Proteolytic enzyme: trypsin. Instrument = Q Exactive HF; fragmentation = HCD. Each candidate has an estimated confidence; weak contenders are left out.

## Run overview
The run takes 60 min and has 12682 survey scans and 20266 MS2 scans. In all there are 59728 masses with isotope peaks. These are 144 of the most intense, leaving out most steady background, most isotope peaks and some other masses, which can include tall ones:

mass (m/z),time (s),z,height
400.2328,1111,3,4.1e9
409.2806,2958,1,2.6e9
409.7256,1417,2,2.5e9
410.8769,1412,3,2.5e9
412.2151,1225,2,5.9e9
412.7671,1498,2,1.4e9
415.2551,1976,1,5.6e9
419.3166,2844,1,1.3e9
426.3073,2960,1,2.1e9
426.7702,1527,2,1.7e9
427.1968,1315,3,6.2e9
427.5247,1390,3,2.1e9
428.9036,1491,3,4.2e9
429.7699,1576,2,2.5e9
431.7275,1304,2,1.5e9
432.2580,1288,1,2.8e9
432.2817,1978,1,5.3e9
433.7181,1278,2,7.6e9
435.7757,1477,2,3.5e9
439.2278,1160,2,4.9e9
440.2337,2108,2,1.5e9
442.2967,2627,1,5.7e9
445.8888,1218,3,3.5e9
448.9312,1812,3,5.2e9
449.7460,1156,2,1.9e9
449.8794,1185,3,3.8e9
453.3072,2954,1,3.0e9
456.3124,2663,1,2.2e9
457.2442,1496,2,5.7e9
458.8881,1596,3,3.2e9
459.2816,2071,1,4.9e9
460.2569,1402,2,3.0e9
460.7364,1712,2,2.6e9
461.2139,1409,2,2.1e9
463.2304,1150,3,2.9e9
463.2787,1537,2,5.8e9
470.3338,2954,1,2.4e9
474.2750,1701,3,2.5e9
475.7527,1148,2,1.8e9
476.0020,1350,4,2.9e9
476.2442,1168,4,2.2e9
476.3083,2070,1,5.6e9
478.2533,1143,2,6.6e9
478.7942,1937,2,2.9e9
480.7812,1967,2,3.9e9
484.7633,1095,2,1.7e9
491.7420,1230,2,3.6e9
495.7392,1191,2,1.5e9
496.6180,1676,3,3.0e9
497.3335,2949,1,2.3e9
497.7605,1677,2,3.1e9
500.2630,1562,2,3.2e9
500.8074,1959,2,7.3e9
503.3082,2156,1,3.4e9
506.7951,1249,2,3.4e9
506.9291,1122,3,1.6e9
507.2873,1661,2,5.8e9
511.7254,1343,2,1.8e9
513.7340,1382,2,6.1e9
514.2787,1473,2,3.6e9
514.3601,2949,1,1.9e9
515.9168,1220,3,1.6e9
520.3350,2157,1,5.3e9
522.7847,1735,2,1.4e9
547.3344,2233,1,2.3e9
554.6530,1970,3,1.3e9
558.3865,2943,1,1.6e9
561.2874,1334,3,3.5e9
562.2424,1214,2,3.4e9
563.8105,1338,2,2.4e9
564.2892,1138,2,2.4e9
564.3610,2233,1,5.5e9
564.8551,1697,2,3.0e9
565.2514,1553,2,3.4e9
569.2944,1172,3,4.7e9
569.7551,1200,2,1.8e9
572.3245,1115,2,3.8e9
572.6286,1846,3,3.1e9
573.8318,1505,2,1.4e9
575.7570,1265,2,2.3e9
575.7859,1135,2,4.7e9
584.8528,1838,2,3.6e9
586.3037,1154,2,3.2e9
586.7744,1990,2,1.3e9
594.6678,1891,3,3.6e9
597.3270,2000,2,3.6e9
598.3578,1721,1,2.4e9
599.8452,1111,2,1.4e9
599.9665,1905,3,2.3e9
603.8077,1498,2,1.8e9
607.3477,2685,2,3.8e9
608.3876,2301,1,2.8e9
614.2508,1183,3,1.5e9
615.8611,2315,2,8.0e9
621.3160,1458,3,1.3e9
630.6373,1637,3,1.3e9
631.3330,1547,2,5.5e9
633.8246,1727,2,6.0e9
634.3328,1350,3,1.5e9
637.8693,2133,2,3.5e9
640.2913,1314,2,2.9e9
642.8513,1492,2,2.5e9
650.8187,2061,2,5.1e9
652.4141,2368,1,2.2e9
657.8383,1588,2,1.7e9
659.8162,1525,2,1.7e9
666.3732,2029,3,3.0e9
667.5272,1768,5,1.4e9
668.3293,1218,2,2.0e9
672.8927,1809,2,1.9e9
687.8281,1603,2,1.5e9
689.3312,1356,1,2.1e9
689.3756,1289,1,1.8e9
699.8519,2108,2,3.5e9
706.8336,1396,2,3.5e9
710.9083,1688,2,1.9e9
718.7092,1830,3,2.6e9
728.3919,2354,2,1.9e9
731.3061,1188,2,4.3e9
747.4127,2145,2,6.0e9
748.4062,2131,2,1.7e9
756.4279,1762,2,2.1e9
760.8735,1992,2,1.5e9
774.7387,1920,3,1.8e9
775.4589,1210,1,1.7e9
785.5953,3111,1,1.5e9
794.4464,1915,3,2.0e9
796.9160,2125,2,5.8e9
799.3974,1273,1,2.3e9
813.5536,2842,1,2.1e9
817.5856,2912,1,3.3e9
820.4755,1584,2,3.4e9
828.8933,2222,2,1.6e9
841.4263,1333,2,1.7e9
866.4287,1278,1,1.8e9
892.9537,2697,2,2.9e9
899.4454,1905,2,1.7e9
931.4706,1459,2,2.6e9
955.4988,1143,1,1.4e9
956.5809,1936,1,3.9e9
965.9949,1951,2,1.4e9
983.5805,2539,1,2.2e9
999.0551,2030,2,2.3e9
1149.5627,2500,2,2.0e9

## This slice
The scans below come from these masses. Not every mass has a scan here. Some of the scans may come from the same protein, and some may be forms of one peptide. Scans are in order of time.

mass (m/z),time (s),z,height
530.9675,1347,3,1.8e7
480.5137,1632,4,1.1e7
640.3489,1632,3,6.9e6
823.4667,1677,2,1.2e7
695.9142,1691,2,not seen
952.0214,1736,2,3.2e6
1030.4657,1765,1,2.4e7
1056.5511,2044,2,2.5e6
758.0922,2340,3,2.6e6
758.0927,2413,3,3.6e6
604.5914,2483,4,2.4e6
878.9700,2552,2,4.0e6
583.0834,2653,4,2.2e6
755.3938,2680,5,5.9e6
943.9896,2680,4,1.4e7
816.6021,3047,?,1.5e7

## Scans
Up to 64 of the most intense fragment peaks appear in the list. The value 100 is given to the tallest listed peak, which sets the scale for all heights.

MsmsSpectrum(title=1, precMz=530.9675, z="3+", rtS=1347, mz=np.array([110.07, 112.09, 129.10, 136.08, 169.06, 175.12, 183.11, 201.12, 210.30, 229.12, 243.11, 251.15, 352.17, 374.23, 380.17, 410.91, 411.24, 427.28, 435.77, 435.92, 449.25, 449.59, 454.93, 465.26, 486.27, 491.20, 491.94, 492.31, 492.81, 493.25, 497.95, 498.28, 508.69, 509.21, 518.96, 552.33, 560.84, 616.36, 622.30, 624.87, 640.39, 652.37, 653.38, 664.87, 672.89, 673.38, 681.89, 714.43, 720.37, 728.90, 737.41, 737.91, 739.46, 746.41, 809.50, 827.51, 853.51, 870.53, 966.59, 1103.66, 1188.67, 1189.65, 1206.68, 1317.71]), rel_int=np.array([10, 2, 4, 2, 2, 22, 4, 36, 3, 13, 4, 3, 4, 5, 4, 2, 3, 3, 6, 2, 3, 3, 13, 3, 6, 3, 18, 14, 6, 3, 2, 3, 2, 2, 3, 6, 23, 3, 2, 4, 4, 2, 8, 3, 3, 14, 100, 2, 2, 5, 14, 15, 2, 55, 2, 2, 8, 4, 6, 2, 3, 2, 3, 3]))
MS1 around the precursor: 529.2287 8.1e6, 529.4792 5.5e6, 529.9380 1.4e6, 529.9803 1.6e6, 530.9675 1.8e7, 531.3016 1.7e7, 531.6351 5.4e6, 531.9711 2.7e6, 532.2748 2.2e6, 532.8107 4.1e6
Match: VEGGQHLNVNVLRR (very strong)
Peaks accounted for: 681.89 [y12^2], 746.41 [y13^2], 201.12 [a2], 560.84 [y9^2], 175.12 [y1], 737.91 [y13-17^2], 737.41 [y13-18^2], 673.38 [y12-17^2], 454.93 [y12^3], 229.12 [b2], 110.07 [H immonium], 653.38 [y11^2], 853.51 [y7-17], 435.77 [y7^2], 966.59 [y8-17], 552.33 [y9-17^2], 640.39 [y5-17], 624.87 [y10^2], 380.17 [int GGQH], 243.11 [int GGQ], 870.53 [y7], 493.25 [int QHLN], 498.28 [y13^3 M+1], 251.15 [int HL], 616.36 [y10-17^2], 427.28 [y3-17], 497.95 [y13^3], 739.46 [y6-17], 112.09 [R-17 immonium], 435.92 [y11^3]

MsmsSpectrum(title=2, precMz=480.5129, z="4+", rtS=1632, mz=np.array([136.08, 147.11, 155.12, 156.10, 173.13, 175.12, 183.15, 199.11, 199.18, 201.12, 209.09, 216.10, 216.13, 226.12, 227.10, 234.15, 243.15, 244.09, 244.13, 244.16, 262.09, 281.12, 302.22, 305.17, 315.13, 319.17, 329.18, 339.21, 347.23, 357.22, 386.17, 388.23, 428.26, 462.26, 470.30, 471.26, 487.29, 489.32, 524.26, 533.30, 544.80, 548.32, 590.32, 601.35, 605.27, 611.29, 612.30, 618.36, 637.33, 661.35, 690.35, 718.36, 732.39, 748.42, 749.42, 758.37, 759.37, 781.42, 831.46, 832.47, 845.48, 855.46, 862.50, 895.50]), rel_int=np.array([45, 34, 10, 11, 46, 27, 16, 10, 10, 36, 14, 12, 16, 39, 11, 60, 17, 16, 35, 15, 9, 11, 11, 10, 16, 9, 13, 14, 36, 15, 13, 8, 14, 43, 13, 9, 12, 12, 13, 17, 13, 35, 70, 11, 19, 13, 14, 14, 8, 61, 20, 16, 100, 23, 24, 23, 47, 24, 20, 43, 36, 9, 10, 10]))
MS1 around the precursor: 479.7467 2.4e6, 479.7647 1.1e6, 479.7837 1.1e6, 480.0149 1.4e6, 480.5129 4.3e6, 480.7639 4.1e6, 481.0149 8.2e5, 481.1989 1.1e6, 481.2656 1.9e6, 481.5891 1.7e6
Match: M[+15.9949]NKSQLIDKIAAGADISK (very strong)
Peaks accounted for: 732.39 [y8], 590.32 [y6], 661.35 [y7], 234.15 [y2], 462.26 [y4], 845.48 [y9], 347.23 [y3], 147.11 [y1], 605.27 [b5], 533.30 [y5], 315.13 [int AGAD], 244.09 [int GAD], 216.13 [y2-18], 718.36 [b6], 544.80 [y11^2], 329.18 [int SQL], 470.30 [int LIDK], 487.29 [y10^2], 601.35 [y12^2], 262.09 [b2]

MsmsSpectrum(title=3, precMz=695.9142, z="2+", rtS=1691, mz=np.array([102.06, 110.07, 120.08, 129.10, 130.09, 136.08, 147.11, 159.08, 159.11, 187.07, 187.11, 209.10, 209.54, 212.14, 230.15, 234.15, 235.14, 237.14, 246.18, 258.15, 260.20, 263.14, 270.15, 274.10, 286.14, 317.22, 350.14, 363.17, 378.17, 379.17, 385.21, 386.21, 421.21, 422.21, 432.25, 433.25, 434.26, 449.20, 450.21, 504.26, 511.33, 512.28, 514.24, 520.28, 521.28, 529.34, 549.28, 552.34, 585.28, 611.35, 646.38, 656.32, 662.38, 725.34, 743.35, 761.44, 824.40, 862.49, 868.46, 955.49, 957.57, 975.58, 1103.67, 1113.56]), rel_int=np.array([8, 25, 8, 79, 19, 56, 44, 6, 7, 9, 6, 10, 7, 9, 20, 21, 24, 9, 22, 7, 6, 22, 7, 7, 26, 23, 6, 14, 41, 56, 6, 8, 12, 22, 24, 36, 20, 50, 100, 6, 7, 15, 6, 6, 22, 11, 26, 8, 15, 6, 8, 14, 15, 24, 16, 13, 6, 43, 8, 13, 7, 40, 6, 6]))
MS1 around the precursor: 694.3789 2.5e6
Match: VSTKLTVLDSLSK (very strong)
Peaks accounted for: 129.10 [y1-18], 147.11 [y1], 862.49 [y8], 975.58 [y9], 234.15 [y2], 434.26 [y4], 130.09 [y1-17], 662.38 [y6], 761.44 [y7], 529.34 [b5], 646.38 [y12^2], 552.34 [y10^2], 511.33 [b5-18], 957.57 [b9], 159.11 [a2], 270.15 [b3-18], 187.11 [b2], 1103.67 [y10]
Probable second peptide in the scan: HAFTGAASVESASGEAVHVEK [z=3] - 209.10 [b2], 512.28 [y4], 514.24 [b5], 585.28 [b6], 611.35 [y5], 656.32 [b7], 743.35 [b8], 868.46 [y8], 955.49 [y9], 1113.56 [y11]

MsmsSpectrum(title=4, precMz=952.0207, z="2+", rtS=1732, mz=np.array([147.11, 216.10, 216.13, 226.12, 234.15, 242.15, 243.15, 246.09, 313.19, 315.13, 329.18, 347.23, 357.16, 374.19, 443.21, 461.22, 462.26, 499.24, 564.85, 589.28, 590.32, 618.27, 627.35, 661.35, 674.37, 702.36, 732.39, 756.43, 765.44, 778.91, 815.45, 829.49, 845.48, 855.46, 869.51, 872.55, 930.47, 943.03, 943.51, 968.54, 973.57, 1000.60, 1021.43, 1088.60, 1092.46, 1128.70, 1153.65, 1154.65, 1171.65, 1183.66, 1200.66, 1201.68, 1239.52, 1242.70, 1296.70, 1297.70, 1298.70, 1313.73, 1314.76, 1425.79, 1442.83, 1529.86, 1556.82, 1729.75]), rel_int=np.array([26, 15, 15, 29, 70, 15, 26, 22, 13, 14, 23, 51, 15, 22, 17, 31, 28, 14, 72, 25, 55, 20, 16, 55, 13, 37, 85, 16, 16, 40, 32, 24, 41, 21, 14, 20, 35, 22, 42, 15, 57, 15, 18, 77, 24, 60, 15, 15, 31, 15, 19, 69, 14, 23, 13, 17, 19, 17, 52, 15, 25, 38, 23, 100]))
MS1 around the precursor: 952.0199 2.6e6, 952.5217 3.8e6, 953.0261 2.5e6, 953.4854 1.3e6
Compared with scan 2, the neutral mass is about 16.00 Da lighter. Recurring here: that scan's y1, y2, y3, y4, y6, y7, y8 and y9. Moved by the same mass: scan 2's b2 to 246.09, b5 to 589.28, b6 to 702.36.
Match: MNKSQLIDKIAAGADISK (very strong)
Peaks accounted for: 732.39 [y8], 1088.60 [y11], 234.15 [y2], 1201.68 [y12], 973.57 [y10], 590.32 [y6], 661.35 [y7], 1314.76 [y13], 347.23 [y3], 943.51 [prec-17^2], 845.48 [y9], 778.91 [b15^2], 1529.86 [y15], 702.36 [b6], 930.47 [b8], 815.45 [b7], 1171.65 [b10], 461.22 [b4], 462.26 [y4], 147.11 [y1], 243.15 [int NK], 589.28 [b5], 1442.83 [y14], 829.49 [y16^2], 1556.82 [b15], 1242.70 [b11], 329.18 [int SQL], 246.09 [b2], 374.19 [b3], 943.03 [prec-18^2], 1298.70 [b12-17 M+2], 1313.73 [b12], 1297.70 [b12-17 M+1], 443.21 [b4-18], 756.43 [y15-18^2], 765.44 [y15^2], 216.10 [int SQ], 242.15 [int QL], 1154.65 [b10-18 M+1], 1183.66 [y12-18], 357.16 [b3-17], 216.13 [y2-18], 1425.79 [y14-17], 1153.65 [b10-18], 315.13 [int AGAD], 1296.70 [b12-17], 313.19 [int IAAG]

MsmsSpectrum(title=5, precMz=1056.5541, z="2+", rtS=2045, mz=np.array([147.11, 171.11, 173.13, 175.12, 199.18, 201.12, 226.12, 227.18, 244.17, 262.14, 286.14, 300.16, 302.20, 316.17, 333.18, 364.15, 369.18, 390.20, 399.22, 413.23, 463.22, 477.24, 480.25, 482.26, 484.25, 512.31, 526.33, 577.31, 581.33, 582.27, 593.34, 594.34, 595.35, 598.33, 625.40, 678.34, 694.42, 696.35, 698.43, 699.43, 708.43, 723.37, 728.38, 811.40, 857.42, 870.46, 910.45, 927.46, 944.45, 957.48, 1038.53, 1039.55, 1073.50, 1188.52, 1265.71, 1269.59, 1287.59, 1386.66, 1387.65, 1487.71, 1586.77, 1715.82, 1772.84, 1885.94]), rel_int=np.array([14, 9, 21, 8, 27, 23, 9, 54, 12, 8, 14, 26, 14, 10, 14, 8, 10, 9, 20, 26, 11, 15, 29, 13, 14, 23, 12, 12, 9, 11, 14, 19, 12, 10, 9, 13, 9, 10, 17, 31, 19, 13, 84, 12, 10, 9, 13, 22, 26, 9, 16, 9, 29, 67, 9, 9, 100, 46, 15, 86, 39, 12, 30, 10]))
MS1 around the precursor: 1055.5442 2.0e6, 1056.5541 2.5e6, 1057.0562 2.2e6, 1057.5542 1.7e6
Match: none found

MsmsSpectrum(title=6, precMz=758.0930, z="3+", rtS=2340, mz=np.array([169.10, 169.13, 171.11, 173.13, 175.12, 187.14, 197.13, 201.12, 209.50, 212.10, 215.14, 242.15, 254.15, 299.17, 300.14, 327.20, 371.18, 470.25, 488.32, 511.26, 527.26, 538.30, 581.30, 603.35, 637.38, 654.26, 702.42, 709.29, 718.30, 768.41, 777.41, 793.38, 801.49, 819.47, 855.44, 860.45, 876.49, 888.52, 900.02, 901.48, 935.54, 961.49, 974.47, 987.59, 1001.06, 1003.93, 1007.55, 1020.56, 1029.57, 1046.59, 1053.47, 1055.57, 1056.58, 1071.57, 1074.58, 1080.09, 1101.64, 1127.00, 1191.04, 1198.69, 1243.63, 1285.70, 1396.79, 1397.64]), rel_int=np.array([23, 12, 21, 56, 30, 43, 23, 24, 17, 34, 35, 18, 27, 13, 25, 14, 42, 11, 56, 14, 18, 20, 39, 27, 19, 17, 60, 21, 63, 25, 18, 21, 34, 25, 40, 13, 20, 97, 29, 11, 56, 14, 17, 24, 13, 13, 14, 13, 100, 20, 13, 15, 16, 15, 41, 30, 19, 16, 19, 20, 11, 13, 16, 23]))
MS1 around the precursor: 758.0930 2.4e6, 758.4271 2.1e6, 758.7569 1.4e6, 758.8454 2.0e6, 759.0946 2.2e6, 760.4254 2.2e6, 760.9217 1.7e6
Match: ITGMAFRVPTPNVSVVDLTVR (very strong)
Peaks accounted for: 1029.57 [y19^2], 888.52 [y8], 702.42 [y6], 935.54 [y17^2], 173.13 [int TV-28], 488.32 [y4], 187.14 [a2], 1074.58 [b10], 215.14 [b2], 212.10 [int PN], 801.49 [y7], 1080.09 [y20^2], 175.12 [y1], 900.02 [y16^2], 254.15 [b3-18], 603.35 [y5], 987.59 [y9], 201.12 [int TV], 197.13 [b2-18], 1198.69 [y11], 1046.59 [a10], 876.49 [b8], 1101.64 [y10], 777.41 [b7], 1056.58 [b10-18], 1396.79 [y13], 1071.57 [y20-17^2], 1020.56 [y19-18^2], 1001.06 [y18^2]

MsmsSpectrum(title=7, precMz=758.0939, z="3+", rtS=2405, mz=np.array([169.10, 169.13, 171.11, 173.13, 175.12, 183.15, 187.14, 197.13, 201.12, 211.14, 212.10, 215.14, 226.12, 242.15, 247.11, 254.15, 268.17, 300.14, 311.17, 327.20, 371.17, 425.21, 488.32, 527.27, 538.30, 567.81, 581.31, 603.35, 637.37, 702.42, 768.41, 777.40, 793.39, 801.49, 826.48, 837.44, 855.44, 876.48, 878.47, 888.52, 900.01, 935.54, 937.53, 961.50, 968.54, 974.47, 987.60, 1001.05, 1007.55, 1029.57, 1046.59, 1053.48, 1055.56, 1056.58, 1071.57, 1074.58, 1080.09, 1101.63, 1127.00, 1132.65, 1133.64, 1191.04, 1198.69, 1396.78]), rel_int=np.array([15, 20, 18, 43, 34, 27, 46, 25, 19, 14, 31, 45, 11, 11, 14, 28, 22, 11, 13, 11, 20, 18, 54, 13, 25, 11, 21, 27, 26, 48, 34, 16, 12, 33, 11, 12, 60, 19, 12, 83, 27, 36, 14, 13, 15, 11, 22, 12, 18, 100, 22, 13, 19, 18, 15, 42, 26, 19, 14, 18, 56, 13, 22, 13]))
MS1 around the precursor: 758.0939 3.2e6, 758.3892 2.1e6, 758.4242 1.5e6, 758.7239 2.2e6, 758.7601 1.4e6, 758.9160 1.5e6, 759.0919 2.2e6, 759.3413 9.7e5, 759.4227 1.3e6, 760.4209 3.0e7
The same precursor as scan 6. Shared peaks include scan 6's y10, y11, y13, y16^2, y17^2, y18^2, y19^2 and y20^2.
Match: ITGMAFRVPTPNVSVVDLTVR (very strong)
Peaks accounted for: 1029.57 [y19^2], 888.52 [y8], 488.32 [y4], 702.42 [y6], 187.14 [a2], 215.14 [b2], 173.13 [int TV-28], 1074.58 [b10], 935.54 [y17^2], 175.12 [y1], 801.49 [y7], 212.10 [int PN], 254.15 [b3-18], 900.01 [y16^2], 603.35 [y5], 1080.09 [y20^2], 197.13 [b2-18], 1198.69 [y11], 1046.59 [a10], 987.60 [y9], 201.12 [int TV], 876.48 [b8], 1101.63 [y10], 1056.58 [b10-18], 777.40 [b7], 1071.57 [y20-17^2], 311.17 [int PNV], 1396.78 [y13], 1001.05 [y18^2], 826.48 [y15^2]

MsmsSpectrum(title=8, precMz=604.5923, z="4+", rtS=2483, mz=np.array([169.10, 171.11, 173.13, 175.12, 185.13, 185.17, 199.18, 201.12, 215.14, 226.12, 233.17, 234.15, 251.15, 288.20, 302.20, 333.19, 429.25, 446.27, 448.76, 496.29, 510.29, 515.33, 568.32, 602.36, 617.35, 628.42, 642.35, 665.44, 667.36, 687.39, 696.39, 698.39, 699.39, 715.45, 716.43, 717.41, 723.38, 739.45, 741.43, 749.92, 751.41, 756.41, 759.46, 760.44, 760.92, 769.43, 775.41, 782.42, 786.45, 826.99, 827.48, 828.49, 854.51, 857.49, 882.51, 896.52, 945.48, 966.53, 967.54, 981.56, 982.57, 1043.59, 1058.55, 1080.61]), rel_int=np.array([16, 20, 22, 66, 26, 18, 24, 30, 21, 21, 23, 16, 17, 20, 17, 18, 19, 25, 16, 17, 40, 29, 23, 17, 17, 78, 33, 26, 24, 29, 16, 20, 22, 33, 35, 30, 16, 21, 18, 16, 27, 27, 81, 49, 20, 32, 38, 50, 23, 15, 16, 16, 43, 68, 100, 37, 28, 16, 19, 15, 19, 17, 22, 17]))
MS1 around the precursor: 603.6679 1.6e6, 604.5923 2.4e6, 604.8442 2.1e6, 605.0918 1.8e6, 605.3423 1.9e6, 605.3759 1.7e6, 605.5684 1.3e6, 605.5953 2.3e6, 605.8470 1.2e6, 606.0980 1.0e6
Match: LIARDEALHLTGTQHMLNLLR (very strong)
Peaks accounted for: 882.51 [b8], 759.46 [y6], 628.42 [y5], 175.12 [y1], 854.51 [a8], 510.29 [b9^2], 896.52 [y7], 642.35 [y11^2], 769.43 [b7], 687.39 [b13-18^2], 515.33 [y4], 751.41 [b7-18], 199.18 [a2], 698.39 [b6], 288.20 [y2], 741.43 [a7], 617.35 [b11^2], 448.76 [y7^2], 696.39 [b13^2]

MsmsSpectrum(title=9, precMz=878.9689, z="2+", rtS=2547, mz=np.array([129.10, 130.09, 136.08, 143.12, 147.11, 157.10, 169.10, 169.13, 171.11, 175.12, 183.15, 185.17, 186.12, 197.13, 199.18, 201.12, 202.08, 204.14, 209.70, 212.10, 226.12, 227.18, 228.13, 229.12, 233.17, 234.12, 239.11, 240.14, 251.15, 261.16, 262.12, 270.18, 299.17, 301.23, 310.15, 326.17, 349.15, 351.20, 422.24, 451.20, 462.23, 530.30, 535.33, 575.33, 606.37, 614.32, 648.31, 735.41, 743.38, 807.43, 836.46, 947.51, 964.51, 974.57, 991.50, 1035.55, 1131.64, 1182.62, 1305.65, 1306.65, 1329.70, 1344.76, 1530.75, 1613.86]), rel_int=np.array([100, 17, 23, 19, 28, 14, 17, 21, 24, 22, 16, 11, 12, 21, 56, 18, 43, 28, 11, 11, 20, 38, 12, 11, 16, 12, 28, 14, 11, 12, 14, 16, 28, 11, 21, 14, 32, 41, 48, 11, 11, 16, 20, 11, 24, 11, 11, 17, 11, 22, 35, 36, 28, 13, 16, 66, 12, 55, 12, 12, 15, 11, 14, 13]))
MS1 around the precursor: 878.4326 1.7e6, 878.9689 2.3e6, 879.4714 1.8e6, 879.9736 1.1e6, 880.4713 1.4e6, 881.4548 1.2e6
Match: LLSNFFAQTEALAFGK (very strong)
Peaks accounted for: 129.10 [y1-18], 1035.55 [y10], 199.18 [a2], 1182.62 [y11], 422.24 [y4], 351.20 [y3], 227.18 [b2], 947.51 [y9-17], 836.46 [y8], 349.15 [int SNF], 147.11 [y1], 204.14 [y2], 964.51 [y9], 606.37 [y6], 535.33 [y5], 130.09 [y1-17], 735.41 [y7], 1329.70 [y12], 1530.75 [y14], 186.12 [y2-18], 575.33 [b5], 462.23 [int LSNF]

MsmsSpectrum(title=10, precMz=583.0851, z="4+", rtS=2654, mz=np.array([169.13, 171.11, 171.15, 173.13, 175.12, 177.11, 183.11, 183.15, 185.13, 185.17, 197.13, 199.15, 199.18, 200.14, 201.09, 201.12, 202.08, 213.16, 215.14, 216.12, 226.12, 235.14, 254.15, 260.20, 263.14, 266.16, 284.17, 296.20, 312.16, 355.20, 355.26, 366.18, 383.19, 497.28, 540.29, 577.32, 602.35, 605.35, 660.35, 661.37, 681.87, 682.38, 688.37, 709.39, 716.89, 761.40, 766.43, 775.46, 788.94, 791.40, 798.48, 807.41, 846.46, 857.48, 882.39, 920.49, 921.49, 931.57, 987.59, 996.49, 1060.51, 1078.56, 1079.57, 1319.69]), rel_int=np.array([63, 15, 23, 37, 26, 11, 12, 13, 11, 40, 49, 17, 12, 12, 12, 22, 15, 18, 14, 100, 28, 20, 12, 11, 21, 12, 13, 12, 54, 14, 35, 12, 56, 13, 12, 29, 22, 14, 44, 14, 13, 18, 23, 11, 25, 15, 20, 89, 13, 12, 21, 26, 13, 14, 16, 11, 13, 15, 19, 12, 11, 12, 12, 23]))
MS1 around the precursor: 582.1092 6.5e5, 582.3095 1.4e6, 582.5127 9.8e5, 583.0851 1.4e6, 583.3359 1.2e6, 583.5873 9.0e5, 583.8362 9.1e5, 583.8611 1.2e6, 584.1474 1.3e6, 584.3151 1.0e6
Match: AKSTLTPVVISNMDEIKELIK (strong)
Peaks accounted for: 660.35 [y11^2], 716.89 [y12^2], 1319.69 [y11], 602.35 [b6], 798.48 [b8], 766.43 [y13^2], 987.59 [y8], 682.38 [b7-17], 200.14 [b2], 183.11 [b2-17], 260.20 [y2]

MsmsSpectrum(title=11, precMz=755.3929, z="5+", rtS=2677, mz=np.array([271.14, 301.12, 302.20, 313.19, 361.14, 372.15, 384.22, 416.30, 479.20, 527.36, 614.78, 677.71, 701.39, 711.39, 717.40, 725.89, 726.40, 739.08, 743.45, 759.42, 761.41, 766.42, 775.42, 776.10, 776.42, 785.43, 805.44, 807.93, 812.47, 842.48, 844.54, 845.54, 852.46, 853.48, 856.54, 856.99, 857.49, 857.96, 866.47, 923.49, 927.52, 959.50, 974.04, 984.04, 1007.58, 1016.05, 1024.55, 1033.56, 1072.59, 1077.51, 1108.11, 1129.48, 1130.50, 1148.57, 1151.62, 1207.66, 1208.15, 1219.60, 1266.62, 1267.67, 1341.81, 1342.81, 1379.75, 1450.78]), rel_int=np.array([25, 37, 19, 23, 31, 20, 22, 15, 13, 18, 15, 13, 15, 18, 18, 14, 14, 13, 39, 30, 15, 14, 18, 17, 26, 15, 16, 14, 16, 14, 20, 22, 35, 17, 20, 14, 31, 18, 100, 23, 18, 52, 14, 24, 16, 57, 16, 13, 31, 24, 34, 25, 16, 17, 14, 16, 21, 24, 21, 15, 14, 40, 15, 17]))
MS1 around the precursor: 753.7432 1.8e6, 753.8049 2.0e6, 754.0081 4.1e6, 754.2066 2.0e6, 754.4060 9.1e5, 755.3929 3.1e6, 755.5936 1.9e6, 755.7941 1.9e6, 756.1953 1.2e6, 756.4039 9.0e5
Match: ANDAAGDGTTTATVLAQAIITEGLKAVAAGM[+15.9949]NPMDLKR (weak); alternatively ANDAAGDGTTTATVLAQAIITEGLKAVAAGMNPM[+15.9949]DLKR (very weak)
Positional isomers that this scan does not fully resolve.
Peaks accounted for (best match): 1016.05 [y19^2], 959.50 [y18^2], 301.12 [b3], 1108.11 [y21^2], 1072.59 [y20^2], 759.42 [y6], 271.14 [int AQA], 1129.48 [b13-18], 1219.60 [y11], 1077.51 [y9], 313.19 [int LAQ], 384.22 [int LAQA], 372.15 [b4], 1148.57 [y10], 805.44 [y23^3], 1207.66 [y23^2], 416.30 [y3], 739.08 [y21^3], 677.71 [y19^3]

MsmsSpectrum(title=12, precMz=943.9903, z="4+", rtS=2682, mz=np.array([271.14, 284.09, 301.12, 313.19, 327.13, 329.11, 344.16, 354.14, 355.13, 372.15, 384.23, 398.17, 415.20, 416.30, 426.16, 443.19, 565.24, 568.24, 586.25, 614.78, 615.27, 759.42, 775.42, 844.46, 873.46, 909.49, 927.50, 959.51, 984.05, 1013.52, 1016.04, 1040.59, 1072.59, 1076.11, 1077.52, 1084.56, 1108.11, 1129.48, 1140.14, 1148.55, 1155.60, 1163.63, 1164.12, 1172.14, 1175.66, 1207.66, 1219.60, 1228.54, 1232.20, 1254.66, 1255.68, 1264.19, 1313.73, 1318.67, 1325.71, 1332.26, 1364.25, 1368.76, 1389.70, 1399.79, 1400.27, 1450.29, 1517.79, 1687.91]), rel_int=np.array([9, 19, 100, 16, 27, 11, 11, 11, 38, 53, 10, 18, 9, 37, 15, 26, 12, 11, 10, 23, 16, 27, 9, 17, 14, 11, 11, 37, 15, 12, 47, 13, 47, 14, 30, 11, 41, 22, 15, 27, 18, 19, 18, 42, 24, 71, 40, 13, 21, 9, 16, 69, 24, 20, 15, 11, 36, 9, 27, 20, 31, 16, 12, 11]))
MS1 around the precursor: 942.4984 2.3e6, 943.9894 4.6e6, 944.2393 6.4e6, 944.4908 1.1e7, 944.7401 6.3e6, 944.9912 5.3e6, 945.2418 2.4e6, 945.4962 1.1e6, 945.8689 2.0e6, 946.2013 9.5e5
Match: ANDAAGDGTTTATVLAQAIITEGLKAVAAGM[+15.9949]NPMDLKR (very strong)
Peaks accounted for: 301.12 [b3], 1207.66 [y23^2], 1264.19 [y24^2], 372.15 [b4], 1016.04 [y19^2], 1072.59 [y20^2], 1172.14 [y22^2], 1108.11 [y21^2], 1219.60 [y11], 355.13 [b4-17], 416.30 [y3], 959.51 [y18^2], 1364.25 [y26^2], 1077.52 [y9], 759.42 [y6], 1389.70 [y13], 1148.55 [y10], 443.19 [b5], 1175.66 [y23-64^2], 1313.73 [y25^2], 1129.48 [b13-18], 1232.20 [y24-64^2], 1399.79 [y27^2], 1318.67 [y12], 1163.63 [y22-17^2], 284.09 [b3-17], 1155.60 [y11-64], 844.46 [y16^2], 313.19 [int LAQ], 1255.68 [y24-17^2], 1450.29 [y28^2], 426.16 [b5-17], 984.05 [y19-64^2], 1325.71 [y13-64], 1076.11 [y21-64^2], 873.46 [y7], 1040.59 [y20-64^2], 1228.54 [b14-18], 1517.79 [y14], 1013.52 [y9-64], 1332.26 [y26-64^2], 927.50 [y18-64^2], 1084.56 [y10-64], 344.16 [a4], 354.14 [b4-18], 1687.91 [y16], 384.23 [int LAQA], 1254.66 [y12-64], 271.14 [int AQA], 415.20 [a5]

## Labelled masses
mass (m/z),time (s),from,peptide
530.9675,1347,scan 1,VEGGQHLNVNVLRR
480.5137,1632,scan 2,M[+15.9949]NKSQLIDKIAAGADISK
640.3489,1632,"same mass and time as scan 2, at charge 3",M[+15.9949]NKSQLIDKIAAGADISK
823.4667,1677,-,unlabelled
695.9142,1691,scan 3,VSTKLTVLDSLSK
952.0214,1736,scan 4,MNKSQLIDKIAAGADISK
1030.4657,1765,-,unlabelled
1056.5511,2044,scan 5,unlabelled
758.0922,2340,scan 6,ITGMAFRVPTPNVSVVDLTVR
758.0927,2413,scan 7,ITGMAFRVPTPNVSVVDLTVR
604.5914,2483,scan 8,LIARDEALHLTGTQHMLNLLR
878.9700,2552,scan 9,LLSNFFAQTEALAFGK
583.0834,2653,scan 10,AKSTLTPVVISNMDEIKELIK
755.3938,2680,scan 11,ANDAAGDGTTTATVLAQAIITEGLKAVAAGM[+15.9949]NPMDLKR (site uncertain)
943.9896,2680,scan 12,ANDAAGDGTTTATVLAQAIITEGLKAVAAGM[+15.9949]NPMDLKR
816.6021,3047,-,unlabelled